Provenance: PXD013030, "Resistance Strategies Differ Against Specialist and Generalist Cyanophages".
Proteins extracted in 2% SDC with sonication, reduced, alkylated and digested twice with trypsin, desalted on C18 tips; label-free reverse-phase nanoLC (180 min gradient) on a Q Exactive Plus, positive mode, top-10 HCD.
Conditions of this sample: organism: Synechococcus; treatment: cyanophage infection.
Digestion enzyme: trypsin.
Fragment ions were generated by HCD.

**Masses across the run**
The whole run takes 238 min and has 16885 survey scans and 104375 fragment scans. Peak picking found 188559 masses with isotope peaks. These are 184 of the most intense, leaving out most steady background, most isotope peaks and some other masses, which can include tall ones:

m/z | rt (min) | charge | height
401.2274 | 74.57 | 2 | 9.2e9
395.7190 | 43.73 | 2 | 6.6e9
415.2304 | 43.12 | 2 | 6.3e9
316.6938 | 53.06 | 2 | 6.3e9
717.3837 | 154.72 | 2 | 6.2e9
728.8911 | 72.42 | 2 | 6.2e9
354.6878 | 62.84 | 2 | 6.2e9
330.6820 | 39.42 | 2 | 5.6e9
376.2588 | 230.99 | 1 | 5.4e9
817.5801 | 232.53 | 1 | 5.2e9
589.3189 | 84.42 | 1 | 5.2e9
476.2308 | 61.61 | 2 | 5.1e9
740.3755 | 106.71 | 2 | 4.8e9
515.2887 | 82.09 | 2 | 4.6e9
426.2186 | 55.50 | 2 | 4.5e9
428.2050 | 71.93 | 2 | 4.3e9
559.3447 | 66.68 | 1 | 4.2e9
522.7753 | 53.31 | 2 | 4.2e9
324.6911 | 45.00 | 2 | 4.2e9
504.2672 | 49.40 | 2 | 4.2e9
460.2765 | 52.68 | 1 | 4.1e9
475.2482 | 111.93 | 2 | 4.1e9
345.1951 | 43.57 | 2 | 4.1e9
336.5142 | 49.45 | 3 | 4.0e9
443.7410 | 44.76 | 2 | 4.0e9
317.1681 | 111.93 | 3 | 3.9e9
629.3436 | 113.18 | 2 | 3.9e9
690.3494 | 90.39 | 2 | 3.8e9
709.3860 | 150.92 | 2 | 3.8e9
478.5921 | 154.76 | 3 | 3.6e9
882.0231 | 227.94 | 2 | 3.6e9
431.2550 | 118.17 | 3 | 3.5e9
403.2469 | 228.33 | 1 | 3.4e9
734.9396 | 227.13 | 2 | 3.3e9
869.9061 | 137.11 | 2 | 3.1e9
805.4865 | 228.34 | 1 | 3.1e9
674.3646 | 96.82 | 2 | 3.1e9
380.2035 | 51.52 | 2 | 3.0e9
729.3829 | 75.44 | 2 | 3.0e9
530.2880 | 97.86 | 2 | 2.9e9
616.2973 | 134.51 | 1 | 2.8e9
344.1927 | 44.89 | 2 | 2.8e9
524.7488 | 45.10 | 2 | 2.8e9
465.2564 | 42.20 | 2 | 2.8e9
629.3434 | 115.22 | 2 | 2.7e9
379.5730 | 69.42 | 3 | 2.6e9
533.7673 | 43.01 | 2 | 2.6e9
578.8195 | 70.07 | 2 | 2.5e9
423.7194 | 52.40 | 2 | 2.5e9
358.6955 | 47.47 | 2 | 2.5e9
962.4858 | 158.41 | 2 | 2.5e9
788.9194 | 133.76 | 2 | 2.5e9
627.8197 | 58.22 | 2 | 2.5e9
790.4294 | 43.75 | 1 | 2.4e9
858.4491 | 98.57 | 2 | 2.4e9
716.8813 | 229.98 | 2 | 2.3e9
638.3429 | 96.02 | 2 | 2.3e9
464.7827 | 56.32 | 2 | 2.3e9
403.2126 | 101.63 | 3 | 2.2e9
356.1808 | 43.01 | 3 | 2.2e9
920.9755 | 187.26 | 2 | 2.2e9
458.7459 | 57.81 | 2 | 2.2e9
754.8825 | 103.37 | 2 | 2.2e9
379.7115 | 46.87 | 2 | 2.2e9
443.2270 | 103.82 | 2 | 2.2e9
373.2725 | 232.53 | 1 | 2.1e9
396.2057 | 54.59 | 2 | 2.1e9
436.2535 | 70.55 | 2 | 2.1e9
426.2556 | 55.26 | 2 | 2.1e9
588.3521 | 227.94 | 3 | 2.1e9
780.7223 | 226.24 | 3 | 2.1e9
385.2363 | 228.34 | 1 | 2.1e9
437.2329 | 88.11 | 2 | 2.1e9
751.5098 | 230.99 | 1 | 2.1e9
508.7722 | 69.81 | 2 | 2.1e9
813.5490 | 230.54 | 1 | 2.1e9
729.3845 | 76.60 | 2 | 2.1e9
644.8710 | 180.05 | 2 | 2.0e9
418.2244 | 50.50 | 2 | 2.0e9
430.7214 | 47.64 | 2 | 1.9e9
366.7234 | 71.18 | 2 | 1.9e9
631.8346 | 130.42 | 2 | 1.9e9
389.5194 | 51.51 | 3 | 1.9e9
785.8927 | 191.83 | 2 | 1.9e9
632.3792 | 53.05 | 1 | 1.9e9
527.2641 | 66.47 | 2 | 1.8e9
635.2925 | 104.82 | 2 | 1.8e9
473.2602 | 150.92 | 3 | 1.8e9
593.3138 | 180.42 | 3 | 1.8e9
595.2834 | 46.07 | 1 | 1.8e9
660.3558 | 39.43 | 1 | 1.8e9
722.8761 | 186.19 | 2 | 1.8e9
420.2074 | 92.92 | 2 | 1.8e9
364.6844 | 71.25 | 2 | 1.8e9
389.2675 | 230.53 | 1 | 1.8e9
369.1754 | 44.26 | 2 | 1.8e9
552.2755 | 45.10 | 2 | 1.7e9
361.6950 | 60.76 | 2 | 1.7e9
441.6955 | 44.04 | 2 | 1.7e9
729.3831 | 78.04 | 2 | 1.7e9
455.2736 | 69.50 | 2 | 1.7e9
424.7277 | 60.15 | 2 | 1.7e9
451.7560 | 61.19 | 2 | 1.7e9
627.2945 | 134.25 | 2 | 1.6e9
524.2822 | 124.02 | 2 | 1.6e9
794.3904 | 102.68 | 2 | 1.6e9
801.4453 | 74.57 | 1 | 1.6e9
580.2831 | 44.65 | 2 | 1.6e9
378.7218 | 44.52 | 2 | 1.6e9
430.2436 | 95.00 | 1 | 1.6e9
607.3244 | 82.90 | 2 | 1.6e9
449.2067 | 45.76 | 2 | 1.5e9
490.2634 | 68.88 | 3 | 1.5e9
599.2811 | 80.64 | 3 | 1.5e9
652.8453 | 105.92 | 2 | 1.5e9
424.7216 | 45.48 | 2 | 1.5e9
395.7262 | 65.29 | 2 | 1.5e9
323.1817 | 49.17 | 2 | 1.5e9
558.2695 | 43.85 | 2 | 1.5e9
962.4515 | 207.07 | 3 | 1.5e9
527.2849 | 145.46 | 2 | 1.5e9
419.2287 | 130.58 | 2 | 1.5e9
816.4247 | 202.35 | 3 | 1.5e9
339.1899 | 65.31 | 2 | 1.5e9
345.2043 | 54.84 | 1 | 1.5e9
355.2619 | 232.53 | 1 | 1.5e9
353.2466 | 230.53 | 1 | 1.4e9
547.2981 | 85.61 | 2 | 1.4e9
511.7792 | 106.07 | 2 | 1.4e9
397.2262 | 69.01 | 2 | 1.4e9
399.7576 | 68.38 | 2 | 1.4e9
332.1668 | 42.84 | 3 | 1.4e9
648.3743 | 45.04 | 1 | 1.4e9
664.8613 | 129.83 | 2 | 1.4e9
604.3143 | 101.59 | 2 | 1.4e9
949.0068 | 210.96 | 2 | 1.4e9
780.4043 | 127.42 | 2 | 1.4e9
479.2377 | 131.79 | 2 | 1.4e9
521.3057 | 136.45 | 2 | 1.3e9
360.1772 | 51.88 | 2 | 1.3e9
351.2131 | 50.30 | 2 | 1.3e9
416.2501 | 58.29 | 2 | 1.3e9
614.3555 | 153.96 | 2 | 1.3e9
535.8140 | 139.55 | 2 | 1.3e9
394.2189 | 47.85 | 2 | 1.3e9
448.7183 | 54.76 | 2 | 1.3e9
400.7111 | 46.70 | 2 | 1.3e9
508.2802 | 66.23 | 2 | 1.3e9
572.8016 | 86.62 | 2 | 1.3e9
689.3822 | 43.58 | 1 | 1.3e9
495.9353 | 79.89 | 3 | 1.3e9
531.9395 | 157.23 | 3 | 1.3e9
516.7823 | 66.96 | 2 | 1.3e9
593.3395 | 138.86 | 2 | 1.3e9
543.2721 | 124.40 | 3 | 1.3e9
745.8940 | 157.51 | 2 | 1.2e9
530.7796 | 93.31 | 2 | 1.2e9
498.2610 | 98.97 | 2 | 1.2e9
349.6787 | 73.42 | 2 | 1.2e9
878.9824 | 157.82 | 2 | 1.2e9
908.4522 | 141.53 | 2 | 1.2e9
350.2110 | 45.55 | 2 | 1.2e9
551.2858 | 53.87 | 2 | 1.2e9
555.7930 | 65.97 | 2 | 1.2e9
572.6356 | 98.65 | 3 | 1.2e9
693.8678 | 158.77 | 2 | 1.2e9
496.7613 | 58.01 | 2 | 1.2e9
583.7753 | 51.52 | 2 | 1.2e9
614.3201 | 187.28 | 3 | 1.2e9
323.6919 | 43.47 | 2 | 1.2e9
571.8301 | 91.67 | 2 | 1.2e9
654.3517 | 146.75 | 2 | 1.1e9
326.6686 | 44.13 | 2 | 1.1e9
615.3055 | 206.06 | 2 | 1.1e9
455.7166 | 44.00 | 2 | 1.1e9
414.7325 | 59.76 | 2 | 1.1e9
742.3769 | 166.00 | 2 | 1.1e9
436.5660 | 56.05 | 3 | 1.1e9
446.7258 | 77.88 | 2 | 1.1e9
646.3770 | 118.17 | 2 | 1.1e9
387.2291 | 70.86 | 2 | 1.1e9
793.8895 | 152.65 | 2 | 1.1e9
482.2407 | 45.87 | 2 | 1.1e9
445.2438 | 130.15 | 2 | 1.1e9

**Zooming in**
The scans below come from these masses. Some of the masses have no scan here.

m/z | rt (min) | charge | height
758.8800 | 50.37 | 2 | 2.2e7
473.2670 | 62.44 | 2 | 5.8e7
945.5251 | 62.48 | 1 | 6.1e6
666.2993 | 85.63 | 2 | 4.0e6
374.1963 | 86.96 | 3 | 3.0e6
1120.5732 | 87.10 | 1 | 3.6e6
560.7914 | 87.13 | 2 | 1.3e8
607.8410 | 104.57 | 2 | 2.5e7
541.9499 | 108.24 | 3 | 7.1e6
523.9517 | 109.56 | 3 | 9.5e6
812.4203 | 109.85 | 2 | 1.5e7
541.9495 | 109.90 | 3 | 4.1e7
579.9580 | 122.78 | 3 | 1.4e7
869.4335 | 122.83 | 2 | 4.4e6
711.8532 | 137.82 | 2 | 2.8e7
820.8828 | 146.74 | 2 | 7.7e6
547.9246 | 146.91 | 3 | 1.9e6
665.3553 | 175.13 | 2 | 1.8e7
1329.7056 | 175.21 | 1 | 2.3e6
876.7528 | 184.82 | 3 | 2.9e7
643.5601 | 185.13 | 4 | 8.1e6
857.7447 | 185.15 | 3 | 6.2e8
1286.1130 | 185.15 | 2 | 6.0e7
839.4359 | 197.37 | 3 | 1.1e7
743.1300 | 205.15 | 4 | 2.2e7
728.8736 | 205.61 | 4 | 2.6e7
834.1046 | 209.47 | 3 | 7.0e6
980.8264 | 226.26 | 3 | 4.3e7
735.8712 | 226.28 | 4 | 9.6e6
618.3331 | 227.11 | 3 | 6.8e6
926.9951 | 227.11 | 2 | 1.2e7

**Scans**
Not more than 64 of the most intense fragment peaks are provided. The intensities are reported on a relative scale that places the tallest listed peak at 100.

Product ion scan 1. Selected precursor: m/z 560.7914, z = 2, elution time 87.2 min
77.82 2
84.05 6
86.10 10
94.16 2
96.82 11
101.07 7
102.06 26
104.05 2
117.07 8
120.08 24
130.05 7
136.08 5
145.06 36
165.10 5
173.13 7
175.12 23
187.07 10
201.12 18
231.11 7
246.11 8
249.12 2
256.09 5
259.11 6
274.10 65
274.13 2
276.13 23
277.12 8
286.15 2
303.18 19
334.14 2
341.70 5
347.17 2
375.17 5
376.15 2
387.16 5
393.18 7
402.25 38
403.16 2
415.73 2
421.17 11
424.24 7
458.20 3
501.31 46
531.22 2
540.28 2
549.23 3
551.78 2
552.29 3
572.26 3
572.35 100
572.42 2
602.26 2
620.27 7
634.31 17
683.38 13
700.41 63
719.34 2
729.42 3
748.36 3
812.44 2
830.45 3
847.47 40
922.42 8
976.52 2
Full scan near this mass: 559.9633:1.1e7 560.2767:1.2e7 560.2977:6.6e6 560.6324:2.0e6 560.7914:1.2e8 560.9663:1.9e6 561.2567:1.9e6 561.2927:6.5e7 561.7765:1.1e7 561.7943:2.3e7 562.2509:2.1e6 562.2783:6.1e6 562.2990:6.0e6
Possible peptides: {"SGEFQAVVQR": "99%"}
Peaks accounted for:
572.35	y5
274.10	b3
700.41	y6
501.31	y4
847.47	y7
402.25	y3
145.06	b2
102.06	imm(E)
120.08	imm(F)
276.13	FQ internal
175.12	y1
303.18	y2
683.38	y6-NH3
421.17	b4
187.07	GE internal
246.11	a3
117.07	a2
277.12	EF internal
101.07	imm(Q)
393.18	a4
620.27	b6
424.24	y7^2
84.05	imm(E-H2O)
259.11	EF-H2O internal
256.09	b3-H2O
549.23	b5
552.29	precursor-H2O^2+i
830.45	y7-NH3
334.14	GEF internal
286.15	y2-NH3
347.17	FQA internal
249.12	EF-CO internal
551.78	precursor-H2O^2
415.73	y7-NH3^2
602.26	b6-H2O
976.52	y8
531.22	b5-H2O
403.16	b4-H2O
719.34	b7

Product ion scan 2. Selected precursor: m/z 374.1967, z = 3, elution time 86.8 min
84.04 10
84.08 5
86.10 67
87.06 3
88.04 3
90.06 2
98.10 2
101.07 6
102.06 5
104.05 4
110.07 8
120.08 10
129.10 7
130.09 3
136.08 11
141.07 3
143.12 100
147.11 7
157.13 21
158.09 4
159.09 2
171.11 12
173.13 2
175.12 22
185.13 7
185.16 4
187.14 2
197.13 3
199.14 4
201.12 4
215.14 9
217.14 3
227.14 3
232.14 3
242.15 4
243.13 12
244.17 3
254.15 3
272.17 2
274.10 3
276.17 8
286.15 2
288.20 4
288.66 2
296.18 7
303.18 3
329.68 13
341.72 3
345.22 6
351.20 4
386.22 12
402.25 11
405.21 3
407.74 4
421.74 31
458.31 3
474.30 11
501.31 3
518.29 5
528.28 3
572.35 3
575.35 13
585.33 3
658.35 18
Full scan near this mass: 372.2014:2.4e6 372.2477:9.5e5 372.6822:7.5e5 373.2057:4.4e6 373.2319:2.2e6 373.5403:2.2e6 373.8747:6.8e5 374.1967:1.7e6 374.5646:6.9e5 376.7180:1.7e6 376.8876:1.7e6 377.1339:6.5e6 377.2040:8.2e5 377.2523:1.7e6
The same neutral mass as scan 1, in a different charge state and at about the same time. Recurring here: that scan's b3, y1, y2, y3, y4 and y5.
Possible peptides: {"SGEFQAVVQR": "90%"}
Peaks accounted for:
175.12	y1
402.25	y3
84.04	imm(E-H2O)
120.08	imm(F)
101.07	imm(Q)
102.06	imm(E)
158.09	y1-NH3
274.10	b3
303.18	y2
501.31	y4
572.35	y5
286.15	y2-NH3

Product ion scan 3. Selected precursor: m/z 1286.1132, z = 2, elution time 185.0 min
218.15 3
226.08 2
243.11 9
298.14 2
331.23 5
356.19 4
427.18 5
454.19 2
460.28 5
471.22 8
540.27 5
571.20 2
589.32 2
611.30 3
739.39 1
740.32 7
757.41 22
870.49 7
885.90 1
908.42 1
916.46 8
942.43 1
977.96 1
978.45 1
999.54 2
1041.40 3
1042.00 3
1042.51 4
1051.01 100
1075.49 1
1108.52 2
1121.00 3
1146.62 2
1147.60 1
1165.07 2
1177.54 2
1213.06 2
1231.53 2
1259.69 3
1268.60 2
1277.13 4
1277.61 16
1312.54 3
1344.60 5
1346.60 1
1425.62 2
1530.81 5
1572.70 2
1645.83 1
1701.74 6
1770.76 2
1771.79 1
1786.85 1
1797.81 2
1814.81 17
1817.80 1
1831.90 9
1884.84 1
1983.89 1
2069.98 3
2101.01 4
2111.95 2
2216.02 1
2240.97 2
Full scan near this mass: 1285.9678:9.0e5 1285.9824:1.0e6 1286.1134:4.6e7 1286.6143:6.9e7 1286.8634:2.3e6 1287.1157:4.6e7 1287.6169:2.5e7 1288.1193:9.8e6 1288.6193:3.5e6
Possible peptides: {"NQIDPGDGEDRDLFELPAEELAK": "99%"}
Peaks accounted for:
1051.01	y19^2
757.41	y7
1814.81	b16
1277.61	precursor-NH3^2
243.11	b2
1831.90	y16
916.46	y16^2
471.22	b4
870.49	y8
740.32	b7
1701.74	b15
460.28	y4
331.23	y3
427.18	PAEE internal
1530.81	y13
540.27	PAEEL internal
356.19	b3
2101.01	y19
1042.51	y19-H2O^2+i
1259.69	y11
611.30	PAEELA internal
1312.54	b12
1121.00	b20^2
218.15	y2
1042.00	y19-H2O^2
1041.40	b10
1213.06	b22^2
589.32	y5
2111.95	b19
298.14	PAE internal
1177.54	b21^2
571.20	PGDGED internal
999.54	y9
1108.52	y20^2
226.08	b2-NH3
1797.81	b16-NH3
1572.70	b14
2240.97	b20
454.19	b4-NH3
1425.62	b13
1165.07	y21^2
1645.83	y14
2216.02	y20
739.39	y7-H2O

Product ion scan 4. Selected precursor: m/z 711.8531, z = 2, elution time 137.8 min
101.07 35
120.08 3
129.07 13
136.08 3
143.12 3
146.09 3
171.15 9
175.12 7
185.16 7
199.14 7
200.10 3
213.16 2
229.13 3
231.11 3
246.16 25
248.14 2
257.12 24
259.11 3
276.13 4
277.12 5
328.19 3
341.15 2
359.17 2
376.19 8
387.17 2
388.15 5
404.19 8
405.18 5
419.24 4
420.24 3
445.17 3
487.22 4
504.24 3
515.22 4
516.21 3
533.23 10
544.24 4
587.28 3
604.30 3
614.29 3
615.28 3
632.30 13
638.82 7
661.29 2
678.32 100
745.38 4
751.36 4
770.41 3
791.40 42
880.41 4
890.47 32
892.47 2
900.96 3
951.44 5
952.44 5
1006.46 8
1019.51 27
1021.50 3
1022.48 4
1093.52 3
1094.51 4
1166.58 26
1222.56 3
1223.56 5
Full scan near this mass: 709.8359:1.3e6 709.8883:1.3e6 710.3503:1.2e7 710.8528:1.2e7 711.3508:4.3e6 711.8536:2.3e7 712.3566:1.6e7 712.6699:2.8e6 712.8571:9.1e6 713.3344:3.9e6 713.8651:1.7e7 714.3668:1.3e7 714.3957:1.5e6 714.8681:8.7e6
Possible peptides: {"GAQFEVIPYGDAR": "99%"}
Peaks accounted for:
678.32	y6
791.40	y7
101.07	a2
890.47	y8
1019.51	y9
1166.58	y10
246.16	y2
257.12	b3
129.07	b2
632.30	b6
533.23	b5
376.19	FEV internal
404.19	b4
175.12	y1
638.82	y11-H2O^2
185.16	VI-CO internal
405.18	QFE internal
277.12	FE internal
745.38	b7
515.22	b5-H2O
276.13	QF internal
615.28	b6-NH3
259.11	FE-H2O internal
120.08	imm(F)
504.24	QFEV internal
136.08	imm(Y)
614.29	b6-H2O
604.30	a6
200.10	AQ internal
516.21	b5-NH3
229.13	a3
661.29	y6-NH3
387.17	b4-NH3
248.14	QF-CO internal
213.16	VI internal

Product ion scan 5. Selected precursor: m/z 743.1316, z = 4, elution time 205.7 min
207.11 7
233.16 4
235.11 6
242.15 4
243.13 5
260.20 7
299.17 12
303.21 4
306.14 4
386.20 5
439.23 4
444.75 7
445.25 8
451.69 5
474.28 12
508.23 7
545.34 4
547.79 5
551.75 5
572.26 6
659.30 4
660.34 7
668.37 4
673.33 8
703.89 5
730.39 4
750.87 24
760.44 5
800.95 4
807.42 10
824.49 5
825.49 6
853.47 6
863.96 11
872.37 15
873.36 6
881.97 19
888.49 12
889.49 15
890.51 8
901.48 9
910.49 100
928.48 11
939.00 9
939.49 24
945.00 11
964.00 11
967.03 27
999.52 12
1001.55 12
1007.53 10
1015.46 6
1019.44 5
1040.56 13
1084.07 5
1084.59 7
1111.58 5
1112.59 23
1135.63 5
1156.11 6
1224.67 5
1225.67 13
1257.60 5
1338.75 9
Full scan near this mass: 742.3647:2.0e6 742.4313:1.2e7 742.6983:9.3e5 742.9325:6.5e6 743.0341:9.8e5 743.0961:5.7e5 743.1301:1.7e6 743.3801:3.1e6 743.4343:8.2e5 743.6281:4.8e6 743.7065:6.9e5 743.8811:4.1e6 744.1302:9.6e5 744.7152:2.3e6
Possible peptides: {"[+57.0215]-AAVSADSSGSFIGGGELASLKSFIADGNKR": "70%", "something else": "30%"}
Peaks accounted for:
910.49	y18^2
967.03	y19^2
1112.59	y22^2
881.97	y17^2
872.37	b10-H2O
1040.56	y20^2
474.28	y4
299.17	b3
1007.53	y9
901.48	y18-H2O^2
660.34	y6
207.11	SF-CO internal
572.26	b6
853.47	y16^2
1156.11	y23^2
235.11	SF internal
1019.44	b11-H2O
1135.63	y10
703.89	y13^2
1084.07	y21^2
760.44	y14^2
386.20	b4
243.13	EL internal
439.23	b5-H2O
303.21	y2
659.30	b7
668.37	y12^2

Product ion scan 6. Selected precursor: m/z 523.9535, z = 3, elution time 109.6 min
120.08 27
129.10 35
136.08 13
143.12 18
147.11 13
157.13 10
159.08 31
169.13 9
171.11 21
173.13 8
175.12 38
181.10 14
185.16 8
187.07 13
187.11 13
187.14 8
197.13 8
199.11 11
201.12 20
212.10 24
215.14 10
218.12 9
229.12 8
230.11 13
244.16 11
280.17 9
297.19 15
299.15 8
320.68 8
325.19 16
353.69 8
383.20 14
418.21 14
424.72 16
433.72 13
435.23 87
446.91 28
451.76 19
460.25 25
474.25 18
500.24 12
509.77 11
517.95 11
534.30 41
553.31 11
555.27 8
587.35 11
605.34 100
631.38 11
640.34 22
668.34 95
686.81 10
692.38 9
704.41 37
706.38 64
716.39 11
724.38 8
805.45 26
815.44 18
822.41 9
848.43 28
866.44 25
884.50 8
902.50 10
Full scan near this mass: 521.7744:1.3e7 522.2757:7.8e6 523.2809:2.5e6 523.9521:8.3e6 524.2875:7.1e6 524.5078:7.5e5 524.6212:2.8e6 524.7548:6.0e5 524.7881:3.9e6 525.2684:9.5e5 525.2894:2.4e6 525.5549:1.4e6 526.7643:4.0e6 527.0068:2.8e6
Possible peptides: {"DVREPAPTVAVPYR": "90%"}
Peaks accounted for:
605.34	y5
668.34	b6
435.23	y3
534.30	y4
175.12	y1
704.41	y6
848.43	b8-H2O
805.45	y7
866.44	b8
640.34	a6
171.11	VA internal
201.12	TV internal
451.76	y8^2
143.12	VA-CO internal
474.25	b9-H2O^2
424.72	b8-H2O^2
418.21	y3-NH3
383.20	b7^2
181.10	PT-H2O internal
187.11	a2
136.08	imm(Y)
433.72	b8^2
500.24	b4
509.77	b10-H2O^2
199.11	PT internal
517.95	precursor-H2O^3
902.50	y8
218.12	y3^2
169.13	VP-CO internal
197.13	VP internal
884.50	y8-H2O
299.15	b5^2
173.13	TV-CO internal

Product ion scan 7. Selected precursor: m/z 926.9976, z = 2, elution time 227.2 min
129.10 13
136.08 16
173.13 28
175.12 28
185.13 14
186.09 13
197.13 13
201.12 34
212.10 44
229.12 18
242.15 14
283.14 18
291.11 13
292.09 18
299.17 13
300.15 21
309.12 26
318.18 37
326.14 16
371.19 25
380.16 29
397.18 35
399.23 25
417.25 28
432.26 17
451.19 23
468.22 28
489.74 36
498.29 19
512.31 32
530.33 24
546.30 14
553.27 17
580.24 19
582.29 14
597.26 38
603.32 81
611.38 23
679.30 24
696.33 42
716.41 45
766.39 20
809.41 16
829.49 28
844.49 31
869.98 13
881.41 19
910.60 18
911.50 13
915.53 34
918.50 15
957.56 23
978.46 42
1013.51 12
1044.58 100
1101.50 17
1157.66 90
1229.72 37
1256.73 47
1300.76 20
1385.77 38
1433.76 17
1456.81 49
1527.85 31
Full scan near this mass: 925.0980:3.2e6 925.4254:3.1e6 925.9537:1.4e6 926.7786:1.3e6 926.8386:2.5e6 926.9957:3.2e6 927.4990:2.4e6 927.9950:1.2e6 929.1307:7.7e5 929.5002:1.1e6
Possible peptides: {"NPNAAEVISQLIGNSGLR": "99%"}
Peaks accounted for:
1044.58	y10
1157.66	y11
603.32	y6
1456.81	y14
1256.73	y12
716.41	y7
212.10	b2
696.33	b7
1385.77	y13
597.26	b6
397.18	b4
201.12	IS internal
1527.85	y15
380.16	b4-NH3
468.22	b5
175.12	y1
829.49	y8
173.13	IS-CO internal
309.12	b3-NH3
371.19	AAEV internal
679.30	b7-NH3
451.19	b5-NH3
300.15	AEV internal
580.24	b6-NH3
283.14	PNA internal
229.12	EV internal
432.26	y4
809.41	b8
326.14	b3
546.30	y5
242.15	QL internal
582.29	PNAAEV internal
186.09	NA internal
869.98	y17^2

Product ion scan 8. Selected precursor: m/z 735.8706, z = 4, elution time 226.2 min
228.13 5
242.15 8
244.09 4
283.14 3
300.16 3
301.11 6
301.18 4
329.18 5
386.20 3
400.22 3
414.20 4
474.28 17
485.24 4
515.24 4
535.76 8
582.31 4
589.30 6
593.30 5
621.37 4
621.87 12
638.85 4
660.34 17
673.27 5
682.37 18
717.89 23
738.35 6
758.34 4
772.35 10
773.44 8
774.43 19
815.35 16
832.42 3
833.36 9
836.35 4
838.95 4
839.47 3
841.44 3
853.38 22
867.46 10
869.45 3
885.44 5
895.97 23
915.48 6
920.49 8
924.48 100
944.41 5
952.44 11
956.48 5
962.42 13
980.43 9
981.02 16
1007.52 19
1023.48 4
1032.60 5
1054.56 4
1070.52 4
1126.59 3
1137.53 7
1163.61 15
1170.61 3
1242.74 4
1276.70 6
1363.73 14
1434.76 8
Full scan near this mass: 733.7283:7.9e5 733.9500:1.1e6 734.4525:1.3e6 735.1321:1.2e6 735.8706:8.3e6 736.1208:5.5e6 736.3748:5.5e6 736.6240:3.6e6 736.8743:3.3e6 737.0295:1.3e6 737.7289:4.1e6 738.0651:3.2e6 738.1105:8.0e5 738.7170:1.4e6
Possible peptides: {"AAVSADSSGSFIGGGELASLK[+27.9949]SFIADGNKR": "90%"}
Peaks accounted for:
924.48	y18^2
895.97	y17^2
717.89	y13^2
1007.52	y9
774.43	y14^2
682.37	y12^2
660.34	y6
474.28	y4
981.02	y19^2
815.35	b10-H2O
1163.61	y10
1363.73	y12
962.42	b11-H2O
867.46	y16^2
980.43	b11
833.36	b10
242.15	b3
1434.76	y13
920.49	y8
915.48	y18-H2O^2
1276.70	y11
589.30	y5
301.11	GGGE internal
329.18	b4
228.13	IGG internal
582.31	y10^2
838.95	y15^2
1054.56	y20^2
638.85	y11^2
301.18	a4
515.24	b6
244.09	GGE internal
300.16	GEL internal
1126.59	y22^2
400.22	b5

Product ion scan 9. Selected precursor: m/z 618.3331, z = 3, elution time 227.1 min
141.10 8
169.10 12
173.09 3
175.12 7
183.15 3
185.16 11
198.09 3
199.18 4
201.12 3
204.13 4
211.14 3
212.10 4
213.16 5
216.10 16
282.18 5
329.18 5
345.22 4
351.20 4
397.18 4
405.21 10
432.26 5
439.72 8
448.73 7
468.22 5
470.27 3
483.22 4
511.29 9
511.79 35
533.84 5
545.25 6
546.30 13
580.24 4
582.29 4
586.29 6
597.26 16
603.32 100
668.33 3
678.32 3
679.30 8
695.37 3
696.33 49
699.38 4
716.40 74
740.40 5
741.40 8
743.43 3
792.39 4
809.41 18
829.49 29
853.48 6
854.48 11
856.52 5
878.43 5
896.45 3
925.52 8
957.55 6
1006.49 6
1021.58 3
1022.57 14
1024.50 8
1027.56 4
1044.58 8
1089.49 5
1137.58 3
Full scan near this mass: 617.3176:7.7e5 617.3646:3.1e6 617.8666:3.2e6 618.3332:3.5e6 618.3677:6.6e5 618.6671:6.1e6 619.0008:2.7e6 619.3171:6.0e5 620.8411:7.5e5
The same neutral mass as scan 7, at another charge and at about the same time. Shared peaks include that scan's b8, y1, y4, y5, y6, y7, y8 and y10.
Possible peptides: {"NPNAAEVISQLIGNSGLR": "98%"}
Peaks accounted for:
603.32	y6
716.40	y7
696.33	b7
829.49	y8
809.41	b8
597.26	b6
216.10	SQ internal
546.30	y5
185.16	VI-CO internal
1044.58	y10
679.30	b7-NH3
1024.50	b10
175.12	y1
586.29	y6-NH3
957.55	y9
1006.49	b10-H2O
329.18	ISQ internal
432.26	y4
468.22	b5
878.43	b9-H2O
213.16	VI internal
212.10	b2
582.29	PNAAEV internal
792.39	b8-NH3
699.38	y7-NH3
483.22	PNAAE internal
1027.56	y10-NH3
580.24	b6-NH3
397.18	b4
345.22	y3
470.27	y9-H2O^2
1137.58	b11
896.45	b9
198.09	SQ-H2O internal
678.32	b7-H2O
201.12	IS internal
668.33	a7

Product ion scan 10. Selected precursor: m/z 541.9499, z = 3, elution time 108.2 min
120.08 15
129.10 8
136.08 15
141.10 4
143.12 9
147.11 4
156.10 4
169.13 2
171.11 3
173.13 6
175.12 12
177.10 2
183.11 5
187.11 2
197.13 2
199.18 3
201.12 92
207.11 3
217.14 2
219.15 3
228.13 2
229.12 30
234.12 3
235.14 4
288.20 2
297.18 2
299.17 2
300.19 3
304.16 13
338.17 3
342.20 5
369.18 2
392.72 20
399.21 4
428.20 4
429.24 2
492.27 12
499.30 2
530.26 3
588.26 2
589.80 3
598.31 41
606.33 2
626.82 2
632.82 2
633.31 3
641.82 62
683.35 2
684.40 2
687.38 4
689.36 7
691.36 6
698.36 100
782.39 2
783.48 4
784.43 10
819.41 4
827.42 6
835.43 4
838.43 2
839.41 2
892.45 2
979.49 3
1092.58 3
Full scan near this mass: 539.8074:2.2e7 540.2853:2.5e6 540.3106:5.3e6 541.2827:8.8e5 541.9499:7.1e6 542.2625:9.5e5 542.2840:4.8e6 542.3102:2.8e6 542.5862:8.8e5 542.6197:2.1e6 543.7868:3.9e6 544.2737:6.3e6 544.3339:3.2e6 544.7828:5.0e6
Possible peptides: {"DILSPDRPLSPEER": "99%"}
Peaks accounted for:
698.36	y12^2
201.12	a2
641.82	y11^2
598.31	y10^2
229.12	b2
304.16	y2
492.27	y8^2
175.12	y1
689.36	y12-H2O^2
827.42	y7
342.20	b3
589.80	y10-NH3^2
530.26	y4
633.31	y11-NH3^2
632.82	y11-H2O^2
429.24	b4

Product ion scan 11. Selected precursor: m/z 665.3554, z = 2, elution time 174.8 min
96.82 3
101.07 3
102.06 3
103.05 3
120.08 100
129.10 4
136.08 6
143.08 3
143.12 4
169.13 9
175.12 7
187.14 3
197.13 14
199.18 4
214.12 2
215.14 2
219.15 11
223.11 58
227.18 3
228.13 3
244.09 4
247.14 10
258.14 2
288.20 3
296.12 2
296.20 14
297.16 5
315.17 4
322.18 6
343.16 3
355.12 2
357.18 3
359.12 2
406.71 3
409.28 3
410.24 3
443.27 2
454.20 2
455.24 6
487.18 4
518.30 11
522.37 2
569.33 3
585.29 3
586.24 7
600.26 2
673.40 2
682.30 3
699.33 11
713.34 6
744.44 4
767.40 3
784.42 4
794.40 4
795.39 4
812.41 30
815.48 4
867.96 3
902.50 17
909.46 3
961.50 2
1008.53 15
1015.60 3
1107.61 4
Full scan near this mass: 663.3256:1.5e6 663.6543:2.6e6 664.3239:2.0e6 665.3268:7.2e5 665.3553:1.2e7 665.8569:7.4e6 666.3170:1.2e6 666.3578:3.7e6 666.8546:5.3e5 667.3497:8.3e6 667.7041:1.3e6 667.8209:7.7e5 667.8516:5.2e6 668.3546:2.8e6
Possible peptides: {"LIDQDQVPVVFG": "99%"}
Peaks accounted for:
120.08	imm(F)
223.11	y2
812.41	b7
1008.53	b9
296.20	VPV internal
197.13	VP internal
219.15	VF-CO internal
518.30	y5
247.14	VF internal
169.13	VP-CO internal
713.34	b6
322.18	y3
244.09	DQ internal
1107.61	b10
199.18	a2
795.39	b7-NH3
784.42	a7
487.18	DQDQ internal
794.40	b7-H2O
343.16	DQV internal
101.07	imm(Q)
228.13	QV internal
227.18	b2
909.46	b8
357.18	IDQ internal
585.29	b5
443.27	PVVF internal
359.12	DQD internal

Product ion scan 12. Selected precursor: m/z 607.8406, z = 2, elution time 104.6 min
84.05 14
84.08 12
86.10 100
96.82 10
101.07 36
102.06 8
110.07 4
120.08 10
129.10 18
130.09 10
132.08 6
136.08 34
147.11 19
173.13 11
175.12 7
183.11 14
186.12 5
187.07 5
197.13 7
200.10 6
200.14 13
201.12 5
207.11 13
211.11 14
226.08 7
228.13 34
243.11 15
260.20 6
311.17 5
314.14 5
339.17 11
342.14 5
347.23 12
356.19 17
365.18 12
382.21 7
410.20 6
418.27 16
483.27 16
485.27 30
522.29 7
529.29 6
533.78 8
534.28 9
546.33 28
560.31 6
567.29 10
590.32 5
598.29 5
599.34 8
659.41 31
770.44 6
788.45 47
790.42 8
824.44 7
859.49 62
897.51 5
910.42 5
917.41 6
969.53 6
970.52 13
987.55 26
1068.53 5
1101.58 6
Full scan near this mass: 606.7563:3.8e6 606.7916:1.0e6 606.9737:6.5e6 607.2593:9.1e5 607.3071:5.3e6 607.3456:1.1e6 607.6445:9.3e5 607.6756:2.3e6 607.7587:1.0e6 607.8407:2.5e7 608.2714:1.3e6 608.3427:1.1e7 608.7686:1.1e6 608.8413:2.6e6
Possible peptides: {"LNQAEIQASIK": "99%"}
Peaks accounted for:
86.10	imm(L/I)
859.49	y8
788.45	y7
101.07	imm(Q)
228.13	b2
659.41	y6
485.27	y9-H2O^2
546.33	y5
987.55	y9
147.11	y1
129.10	y1-H2O
356.19	b3
418.27	y4
243.11	NQ internal
183.11	SI-H2O internal
84.05	imm(E-H2O)
211.11	b2-NH3
200.14	a2
970.52	y9-NH3
84.08	imm(K-NH3)
347.23	y3
339.17	b3-NH3
173.13	SI-CO internal
130.09	y1-NH3
102.06	imm(E)
770.44	y7-H2O
969.53	y9-H2O
260.20	y2
200.10	QA internal
410.20	b4-NH3
1101.58	y10
529.29	y5-NH3
314.14	NQA internal
201.12	SI internal

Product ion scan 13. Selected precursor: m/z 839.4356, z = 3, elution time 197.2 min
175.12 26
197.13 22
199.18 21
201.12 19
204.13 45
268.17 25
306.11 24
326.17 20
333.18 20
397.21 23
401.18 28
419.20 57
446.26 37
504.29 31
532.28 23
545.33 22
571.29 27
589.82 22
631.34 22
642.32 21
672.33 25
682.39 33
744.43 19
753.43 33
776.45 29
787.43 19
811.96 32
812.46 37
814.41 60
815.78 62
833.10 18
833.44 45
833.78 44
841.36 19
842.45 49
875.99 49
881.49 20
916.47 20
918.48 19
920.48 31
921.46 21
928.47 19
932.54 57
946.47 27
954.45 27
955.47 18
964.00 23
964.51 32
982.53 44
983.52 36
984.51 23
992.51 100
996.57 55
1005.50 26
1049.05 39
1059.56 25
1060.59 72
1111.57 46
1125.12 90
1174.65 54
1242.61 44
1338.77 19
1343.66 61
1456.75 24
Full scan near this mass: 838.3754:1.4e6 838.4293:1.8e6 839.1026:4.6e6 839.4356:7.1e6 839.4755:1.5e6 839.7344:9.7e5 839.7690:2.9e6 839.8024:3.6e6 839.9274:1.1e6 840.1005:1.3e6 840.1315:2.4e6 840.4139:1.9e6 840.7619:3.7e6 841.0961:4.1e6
Possible peptides: {"IGTM[+15.9949]IGSGVGGLLTMETQAHVLEGK as its M+1 isotope": "99%"}
Peaks accounted for:
992.51	y20^2
1343.66	y12
814.41	b9-H2O
419.20	b4
842.45	y16^2
1111.57	y10
833.44	precursor-NH3^3
204.13	y2
1242.61	y11
982.53	y9
1049.05	y21^2
446.26	y4
753.43	y7
682.39	y6
964.51	y19^2+i
504.29	a5
920.48	y18^2
401.18	b4-H2O
946.47	b11
571.29	b6-H2O
672.33	y12^2
1059.56	b12
306.11	GTM[+15.9949] internal
1456.75	y13
964.00	y19^2
532.28	b5
545.33	y5
881.49	y8
333.18	y3
928.47	b11-H2O
833.10	precursor-H2O^3

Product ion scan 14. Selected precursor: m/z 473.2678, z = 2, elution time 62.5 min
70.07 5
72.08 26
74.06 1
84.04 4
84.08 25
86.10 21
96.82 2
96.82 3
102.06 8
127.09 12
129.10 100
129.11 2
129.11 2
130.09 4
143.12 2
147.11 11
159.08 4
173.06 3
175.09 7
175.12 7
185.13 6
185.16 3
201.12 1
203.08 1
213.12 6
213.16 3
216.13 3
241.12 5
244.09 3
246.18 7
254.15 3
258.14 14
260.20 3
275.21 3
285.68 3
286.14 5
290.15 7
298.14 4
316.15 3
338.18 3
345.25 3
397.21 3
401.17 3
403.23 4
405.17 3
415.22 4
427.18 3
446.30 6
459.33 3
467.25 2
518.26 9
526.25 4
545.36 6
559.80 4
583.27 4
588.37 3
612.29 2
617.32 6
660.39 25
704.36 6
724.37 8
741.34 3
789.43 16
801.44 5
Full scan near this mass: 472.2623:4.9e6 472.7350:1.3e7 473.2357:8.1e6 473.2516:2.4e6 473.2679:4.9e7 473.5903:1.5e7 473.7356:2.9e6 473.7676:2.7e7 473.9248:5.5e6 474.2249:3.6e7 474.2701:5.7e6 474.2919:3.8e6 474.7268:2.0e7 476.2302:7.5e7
Possible peptides: {"[+57.0215]-VEDVTVVK": "85%", "something else": "15%"}
Peaks accounted for:
129.10	a1
72.08	imm(V)
660.39	y6
84.08	imm(K-NH3)
789.43	y7
258.14	a2
147.11	y1
102.06	imm(E)
246.18	y2
545.36	y5
446.30	y4
286.14	b2
298.14	DVT-H2O internal
130.09	y1-NH3
583.27	b5-H2O
84.04	imm(E-H2O)
415.22	DVTV internal
401.17	b3
316.15	DVT internal
345.25	y3
74.06	imm(T)
201.12	VT internal

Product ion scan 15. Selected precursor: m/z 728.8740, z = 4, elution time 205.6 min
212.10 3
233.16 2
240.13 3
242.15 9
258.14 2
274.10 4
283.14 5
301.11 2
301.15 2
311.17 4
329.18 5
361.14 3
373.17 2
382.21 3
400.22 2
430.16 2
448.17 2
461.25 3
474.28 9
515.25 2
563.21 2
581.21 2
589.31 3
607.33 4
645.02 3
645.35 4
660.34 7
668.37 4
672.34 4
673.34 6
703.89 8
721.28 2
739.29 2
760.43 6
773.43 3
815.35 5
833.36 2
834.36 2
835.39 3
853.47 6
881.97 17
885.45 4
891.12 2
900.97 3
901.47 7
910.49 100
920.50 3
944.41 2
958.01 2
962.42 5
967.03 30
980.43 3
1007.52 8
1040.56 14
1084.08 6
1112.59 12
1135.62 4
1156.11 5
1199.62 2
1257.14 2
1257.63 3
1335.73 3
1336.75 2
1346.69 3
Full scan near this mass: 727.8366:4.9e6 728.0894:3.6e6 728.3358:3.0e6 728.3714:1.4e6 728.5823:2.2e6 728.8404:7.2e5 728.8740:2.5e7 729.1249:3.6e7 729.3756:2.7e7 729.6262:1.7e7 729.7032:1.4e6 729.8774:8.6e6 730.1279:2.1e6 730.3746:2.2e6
Compared with scan 8, the neutral mass is about 27.99 Da lighter. Recurring here: that scan's b6, b10, b11, y4, y5, y6, y8 and y9. Shifted by that mass, divided by the ion's charge: scan 8's y10 to 1135.62, y12 to 1335.73, y12^2 to 668.37, y13^2 to 703.89, y14^2 to 760.43.
Possible peptides: {"AAVSADSSGSFIGGGELASLKSFIADGNKR": "99%"}
Peaks accounted for:
910.49	y18^2
967.03	y19^2
881.97	y17^2
1040.56	y20^2
1112.59	y22^2
474.28	y4
242.15	b3
1007.52	y9
703.89	y13^2
660.34	y6
901.47	y18-H2O^2
853.47	y16^2
760.43	y14^2
1084.08	y21^2
962.42	b11-H2O
815.35	b10-H2O
1156.11	y23^2
329.18	b4
668.37	y12^2
607.33	y18^3
1135.62	y10
645.35	y19^3+i
311.17	b4-H2O
773.43	y7
240.13	AVS-H2O internal
980.43	b11
382.21	b5-H2O
589.31	y5
920.50	y8
1335.73	y12
645.02	y19^3
834.36	b10+i
1199.62	y24^2
833.36	b10
515.25	b6
891.12	y27^3
258.14	AVS internal
301.11	GGGE internal
400.22	b5
958.01	y19-H2O^2
373.17	VSAD internal
1257.14	y25^2

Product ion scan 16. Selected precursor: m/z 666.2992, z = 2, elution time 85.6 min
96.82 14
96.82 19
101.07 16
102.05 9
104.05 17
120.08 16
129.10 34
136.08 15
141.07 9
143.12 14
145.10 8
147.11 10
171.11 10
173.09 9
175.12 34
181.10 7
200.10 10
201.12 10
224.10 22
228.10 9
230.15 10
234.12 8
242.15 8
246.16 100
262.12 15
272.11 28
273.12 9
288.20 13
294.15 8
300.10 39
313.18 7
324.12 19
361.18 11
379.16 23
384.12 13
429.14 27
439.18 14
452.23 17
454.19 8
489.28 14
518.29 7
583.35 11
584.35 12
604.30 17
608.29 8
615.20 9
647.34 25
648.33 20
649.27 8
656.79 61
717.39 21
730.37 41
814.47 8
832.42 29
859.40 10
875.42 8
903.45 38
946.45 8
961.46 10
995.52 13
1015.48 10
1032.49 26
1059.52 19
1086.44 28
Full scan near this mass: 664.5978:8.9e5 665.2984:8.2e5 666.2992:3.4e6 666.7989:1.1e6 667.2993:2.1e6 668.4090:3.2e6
Possible peptides: {"QPDMEPDTEIR as its M+1 isotope": "60%", "something else": "40%"}
Peaks accounted for:
656.79	precursor-H2O^2
730.37	y6
175.12	y1
324.12	b3-NH3
104.05	imm(M)
101.07	a1
288.20	y2
102.05	imm(E)
518.29	y4

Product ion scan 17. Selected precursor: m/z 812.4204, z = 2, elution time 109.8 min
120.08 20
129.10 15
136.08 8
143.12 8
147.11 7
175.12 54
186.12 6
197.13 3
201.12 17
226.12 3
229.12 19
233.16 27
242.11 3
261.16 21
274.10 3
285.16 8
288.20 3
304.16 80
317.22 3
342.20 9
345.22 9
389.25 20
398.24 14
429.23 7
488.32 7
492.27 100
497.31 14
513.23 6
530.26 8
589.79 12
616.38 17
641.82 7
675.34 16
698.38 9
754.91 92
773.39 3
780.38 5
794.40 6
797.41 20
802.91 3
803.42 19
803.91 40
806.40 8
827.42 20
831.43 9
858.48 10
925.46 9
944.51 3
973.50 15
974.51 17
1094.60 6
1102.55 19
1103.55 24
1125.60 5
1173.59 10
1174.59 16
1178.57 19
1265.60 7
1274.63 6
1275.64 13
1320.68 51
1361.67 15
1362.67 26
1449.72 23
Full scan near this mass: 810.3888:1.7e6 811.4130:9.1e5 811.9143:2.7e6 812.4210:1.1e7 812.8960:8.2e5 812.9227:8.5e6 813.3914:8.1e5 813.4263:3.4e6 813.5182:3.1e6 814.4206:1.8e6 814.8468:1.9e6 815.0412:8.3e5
Same neutral mass as scan 10, at another charge, but 2 min later. Recurring here: scan 10's b3, b4, y1, y2, y4, y7, y8^2 and y11^2.
Possible peptides: {"DILSPDRPLSPEER": "99%"}
Peaks accounted for:
492.27	y8^2
754.91	y13^2
304.16	y2
175.12	y1
1320.68	b12
803.91	precursor-NH3^2
1449.72	b13
827.42	y7
797.41	b7
803.42	precursor-H2O^2
1178.57	y10-NH3
229.12	b2
201.12	a2
589.79	y10-NH3^2
342.20	b3
530.26	y4
429.23	b4
1265.60	y11-NH3
641.82	y11^2
513.23	y4-NH3
780.38	b7-NH3

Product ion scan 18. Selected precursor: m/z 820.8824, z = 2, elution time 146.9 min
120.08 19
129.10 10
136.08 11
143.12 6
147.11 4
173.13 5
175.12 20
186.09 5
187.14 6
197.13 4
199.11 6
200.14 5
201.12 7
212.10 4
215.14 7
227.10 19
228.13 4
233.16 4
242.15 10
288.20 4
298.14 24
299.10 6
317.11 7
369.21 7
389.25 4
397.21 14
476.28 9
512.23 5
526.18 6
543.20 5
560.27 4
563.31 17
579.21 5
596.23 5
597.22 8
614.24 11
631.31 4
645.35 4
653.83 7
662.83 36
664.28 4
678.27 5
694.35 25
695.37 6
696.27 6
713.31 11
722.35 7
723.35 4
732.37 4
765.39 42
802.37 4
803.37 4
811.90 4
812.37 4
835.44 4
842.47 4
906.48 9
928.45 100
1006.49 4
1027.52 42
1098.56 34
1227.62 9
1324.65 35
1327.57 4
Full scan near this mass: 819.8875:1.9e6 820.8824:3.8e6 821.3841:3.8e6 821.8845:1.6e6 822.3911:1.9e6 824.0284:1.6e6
Possible peptides: {"DSNPEAVYAMSSTLR": "99%"}
Peaks accounted for:
928.45	y8
1027.52	y9
765.39	y7
662.83	y12^2
1324.65	y12
1098.56	y10
694.35	y6
298.14	PEA internal
175.12	y1
227.10	PE internal
563.31	y5
397.21	PEAV internal
713.31	b7
136.08	imm(Y)
614.24	b6
476.28	y4
597.22	b6-NH3
653.83	y12-H2O^2
215.14	TL internal
317.11	b3
187.14	TL-CO internal
526.18	b5-NH3
299.10	b3-H2O
199.11	PE-CO internal
543.20	b5
596.23	b6-H2O
212.10	NP internal
812.37	precursor-NH3^2
631.31	PEAVYA internal
389.25	y3
288.20	y2
197.13	TL-H2O internal

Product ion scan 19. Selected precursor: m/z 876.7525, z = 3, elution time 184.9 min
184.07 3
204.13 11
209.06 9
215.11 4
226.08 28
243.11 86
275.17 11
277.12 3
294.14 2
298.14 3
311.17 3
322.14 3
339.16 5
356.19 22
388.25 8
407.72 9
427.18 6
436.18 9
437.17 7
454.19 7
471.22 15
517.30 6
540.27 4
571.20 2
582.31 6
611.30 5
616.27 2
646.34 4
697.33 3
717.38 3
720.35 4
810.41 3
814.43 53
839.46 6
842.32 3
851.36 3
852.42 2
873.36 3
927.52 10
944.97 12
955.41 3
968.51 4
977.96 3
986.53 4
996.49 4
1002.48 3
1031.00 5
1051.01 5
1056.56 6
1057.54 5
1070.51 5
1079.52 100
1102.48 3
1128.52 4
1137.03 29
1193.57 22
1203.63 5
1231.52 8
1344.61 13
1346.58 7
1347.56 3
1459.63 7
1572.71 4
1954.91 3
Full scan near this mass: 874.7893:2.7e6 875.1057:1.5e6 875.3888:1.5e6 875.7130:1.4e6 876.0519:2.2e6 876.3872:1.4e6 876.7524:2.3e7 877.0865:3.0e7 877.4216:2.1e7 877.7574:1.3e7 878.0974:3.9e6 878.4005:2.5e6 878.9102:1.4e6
Possible peptides: no reliable match

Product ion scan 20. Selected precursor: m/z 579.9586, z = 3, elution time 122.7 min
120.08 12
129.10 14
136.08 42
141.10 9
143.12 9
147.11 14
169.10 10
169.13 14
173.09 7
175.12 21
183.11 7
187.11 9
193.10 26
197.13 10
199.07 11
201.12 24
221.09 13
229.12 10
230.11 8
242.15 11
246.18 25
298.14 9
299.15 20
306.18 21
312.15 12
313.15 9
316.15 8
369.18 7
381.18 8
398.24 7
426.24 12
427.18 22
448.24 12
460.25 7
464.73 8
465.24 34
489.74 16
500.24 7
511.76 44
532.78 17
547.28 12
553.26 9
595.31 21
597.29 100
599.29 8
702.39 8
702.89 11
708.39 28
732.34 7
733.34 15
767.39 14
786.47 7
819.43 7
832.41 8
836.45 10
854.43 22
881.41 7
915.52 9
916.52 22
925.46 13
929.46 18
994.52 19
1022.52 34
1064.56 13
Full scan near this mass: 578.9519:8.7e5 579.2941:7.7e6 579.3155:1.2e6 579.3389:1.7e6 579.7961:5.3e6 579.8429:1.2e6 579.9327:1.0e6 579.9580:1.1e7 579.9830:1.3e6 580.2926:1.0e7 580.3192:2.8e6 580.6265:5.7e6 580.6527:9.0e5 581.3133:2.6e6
Possible peptides: {"ESIDVTAPASGIPMGHR": "99%"}
Peaks accounted for:
597.29	y5
511.76	y10^2
1022.52	y10
427.18	b4-H2O
854.43	y8
175.12	y1
299.15	y5^2
767.39	y7
925.46	y9
547.28	y11^2
426.24	PASGI internal
312.15	b3-H2O
199.07	b2-H2O
298.14	SID-H2O internal
313.15	PASG internal
316.15	SID internal
500.24	y4

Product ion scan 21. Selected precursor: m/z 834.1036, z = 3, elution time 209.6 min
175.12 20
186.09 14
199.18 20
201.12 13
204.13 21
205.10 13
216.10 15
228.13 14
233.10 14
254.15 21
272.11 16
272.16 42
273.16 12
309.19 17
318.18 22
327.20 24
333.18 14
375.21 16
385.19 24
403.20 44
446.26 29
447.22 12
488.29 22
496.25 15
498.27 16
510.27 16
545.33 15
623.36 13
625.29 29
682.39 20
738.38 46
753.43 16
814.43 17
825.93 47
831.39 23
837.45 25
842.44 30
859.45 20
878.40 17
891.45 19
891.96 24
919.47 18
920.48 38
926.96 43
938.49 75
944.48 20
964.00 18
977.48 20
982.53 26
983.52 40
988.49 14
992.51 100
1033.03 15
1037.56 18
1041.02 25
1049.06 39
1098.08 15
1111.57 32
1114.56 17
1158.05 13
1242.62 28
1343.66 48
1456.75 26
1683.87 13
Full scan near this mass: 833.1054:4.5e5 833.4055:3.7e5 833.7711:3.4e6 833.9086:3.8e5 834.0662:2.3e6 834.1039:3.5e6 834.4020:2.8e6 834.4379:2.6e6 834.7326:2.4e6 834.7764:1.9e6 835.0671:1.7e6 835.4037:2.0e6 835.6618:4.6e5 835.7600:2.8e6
Possible peptides: {"IGTMIGSGVGGLLTMETQAHVLEGK as its M+1 isotope": "99%"}
Peaks accounted for:
992.51	y20^2
1343.66	y12
403.20	b4
272.16	b3
983.52	y20-H2O^2
1049.06	y21^2
920.48	y18^2
1111.57	y10
842.44	y16^2
446.26	y4
1242.62	y11
982.53	y9
1456.75	y13
327.20	VGGL internal
385.19	b4-H2O
204.13	y2
254.15	b3-H2O
682.39	y6
964.00	y19^2
498.27	b5-H2O
753.43	y7
375.21	a4
545.33	y5
228.13	GGL internal
333.18	y3
233.10	TM internal
205.10	TM-CO internal
1683.87	y16

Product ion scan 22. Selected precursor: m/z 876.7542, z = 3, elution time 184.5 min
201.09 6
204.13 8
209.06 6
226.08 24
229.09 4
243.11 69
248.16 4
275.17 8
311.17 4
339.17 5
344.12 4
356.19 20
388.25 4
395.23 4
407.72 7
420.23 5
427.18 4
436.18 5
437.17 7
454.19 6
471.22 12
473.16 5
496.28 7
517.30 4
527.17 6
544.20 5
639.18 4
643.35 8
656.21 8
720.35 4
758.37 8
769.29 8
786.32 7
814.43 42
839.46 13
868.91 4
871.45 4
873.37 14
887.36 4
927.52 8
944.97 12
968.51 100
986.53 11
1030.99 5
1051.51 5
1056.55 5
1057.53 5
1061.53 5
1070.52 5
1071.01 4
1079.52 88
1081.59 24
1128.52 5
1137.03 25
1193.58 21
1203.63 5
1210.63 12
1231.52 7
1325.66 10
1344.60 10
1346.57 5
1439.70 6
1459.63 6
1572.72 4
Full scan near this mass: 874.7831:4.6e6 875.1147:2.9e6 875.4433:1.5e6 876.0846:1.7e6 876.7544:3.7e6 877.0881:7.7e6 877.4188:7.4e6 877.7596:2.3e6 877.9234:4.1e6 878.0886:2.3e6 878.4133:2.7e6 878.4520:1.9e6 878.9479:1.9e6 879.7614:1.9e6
Possible peptides: unidentified

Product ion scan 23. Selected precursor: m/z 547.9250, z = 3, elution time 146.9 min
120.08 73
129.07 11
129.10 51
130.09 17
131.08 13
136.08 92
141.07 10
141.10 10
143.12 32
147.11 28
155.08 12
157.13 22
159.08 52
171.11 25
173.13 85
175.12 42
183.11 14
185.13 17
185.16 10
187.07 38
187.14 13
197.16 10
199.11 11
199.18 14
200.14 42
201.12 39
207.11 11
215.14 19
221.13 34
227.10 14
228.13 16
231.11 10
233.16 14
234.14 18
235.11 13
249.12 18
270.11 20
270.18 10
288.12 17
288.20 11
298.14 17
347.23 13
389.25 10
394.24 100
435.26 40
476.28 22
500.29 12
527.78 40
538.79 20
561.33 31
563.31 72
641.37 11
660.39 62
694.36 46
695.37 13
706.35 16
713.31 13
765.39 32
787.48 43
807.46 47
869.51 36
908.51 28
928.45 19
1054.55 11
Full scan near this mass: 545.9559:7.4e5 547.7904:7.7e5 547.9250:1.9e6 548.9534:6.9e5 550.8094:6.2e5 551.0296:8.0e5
Possible peptides: {"DSNPEAVYAMSSTLR as its M+1 isotope": "99%"}
Peaks accounted for:
136.08	imm(Y)
563.31	y5
694.36	y6
175.12	y1
765.39	y7
476.28	y4
928.45	y8
298.14	PEA internal
713.31	b7
288.20	y2
389.25	y3

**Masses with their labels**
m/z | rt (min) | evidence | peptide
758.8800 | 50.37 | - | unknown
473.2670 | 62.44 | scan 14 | [+57.0215]-VEDVTVVK
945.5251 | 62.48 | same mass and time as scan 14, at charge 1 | [+57.0215]-VEDVTVVK
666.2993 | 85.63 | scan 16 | QPDMEPDTEIR as its M+1 isotope (uncertain)
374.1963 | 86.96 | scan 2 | SGEFQAVVQR
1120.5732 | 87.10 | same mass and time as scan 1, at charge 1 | SGEFQAVVQR
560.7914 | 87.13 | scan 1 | SGEFQAVVQR
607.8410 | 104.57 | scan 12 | LNQAEIQASIK
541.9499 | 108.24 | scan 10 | DILSPDRPLSPEER
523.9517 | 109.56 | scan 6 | DVREPAPTVAVPYR
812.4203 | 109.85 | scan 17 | DILSPDRPLSPEER
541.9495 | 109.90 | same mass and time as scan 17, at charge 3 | DILSPDRPLSPEER
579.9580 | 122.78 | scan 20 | ESIDVTAPASGIPMGHR
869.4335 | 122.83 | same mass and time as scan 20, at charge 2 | ESIDVTAPASGIPMGHR
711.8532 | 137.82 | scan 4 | GAQFEVIPYGDAR
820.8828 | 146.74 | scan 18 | DSNPEAVYAMSSTLR
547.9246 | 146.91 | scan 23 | DSNPEAVYAMSSTLR as its M+1 isotope
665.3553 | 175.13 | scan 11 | LIDQDQVPVVFG
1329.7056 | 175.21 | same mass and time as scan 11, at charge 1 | LIDQDQVPVVFG
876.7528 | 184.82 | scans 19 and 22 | unknown
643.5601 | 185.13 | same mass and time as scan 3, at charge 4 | NQIDPGDGEDRDLFELPAEELAK
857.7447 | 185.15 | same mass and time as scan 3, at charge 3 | NQIDPGDGEDRDLFELPAEELAK
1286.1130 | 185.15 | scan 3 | NQIDPGDGEDRDLFELPAEELAK
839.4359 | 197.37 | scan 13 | IGTM[+15.9949]IGSGVGGLLTMETQAHVLEGK as its M+1 isotope
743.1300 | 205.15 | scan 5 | [+57.0215]-AAVSADSSGSFIGGGELASLKSFIADGNKR (uncertain)
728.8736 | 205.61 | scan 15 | AAVSADSSGSFIGGGELASLKSFIADGNKR
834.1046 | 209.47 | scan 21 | IGTMIGSGVGGLLTMETQAHVLEGK as its M+1 isotope
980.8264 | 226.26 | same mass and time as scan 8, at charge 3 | AAVSADSSGSFIGGGELASLK[+27.9949]SFIADGNKR
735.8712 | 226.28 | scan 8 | AAVSADSSGSFIGGGELASLK[+27.9949]SFIADGNKR
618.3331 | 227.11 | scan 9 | NPNAAEVISQLIGNSGLR
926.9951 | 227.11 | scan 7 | NPNAAEVISQLIGNSGLR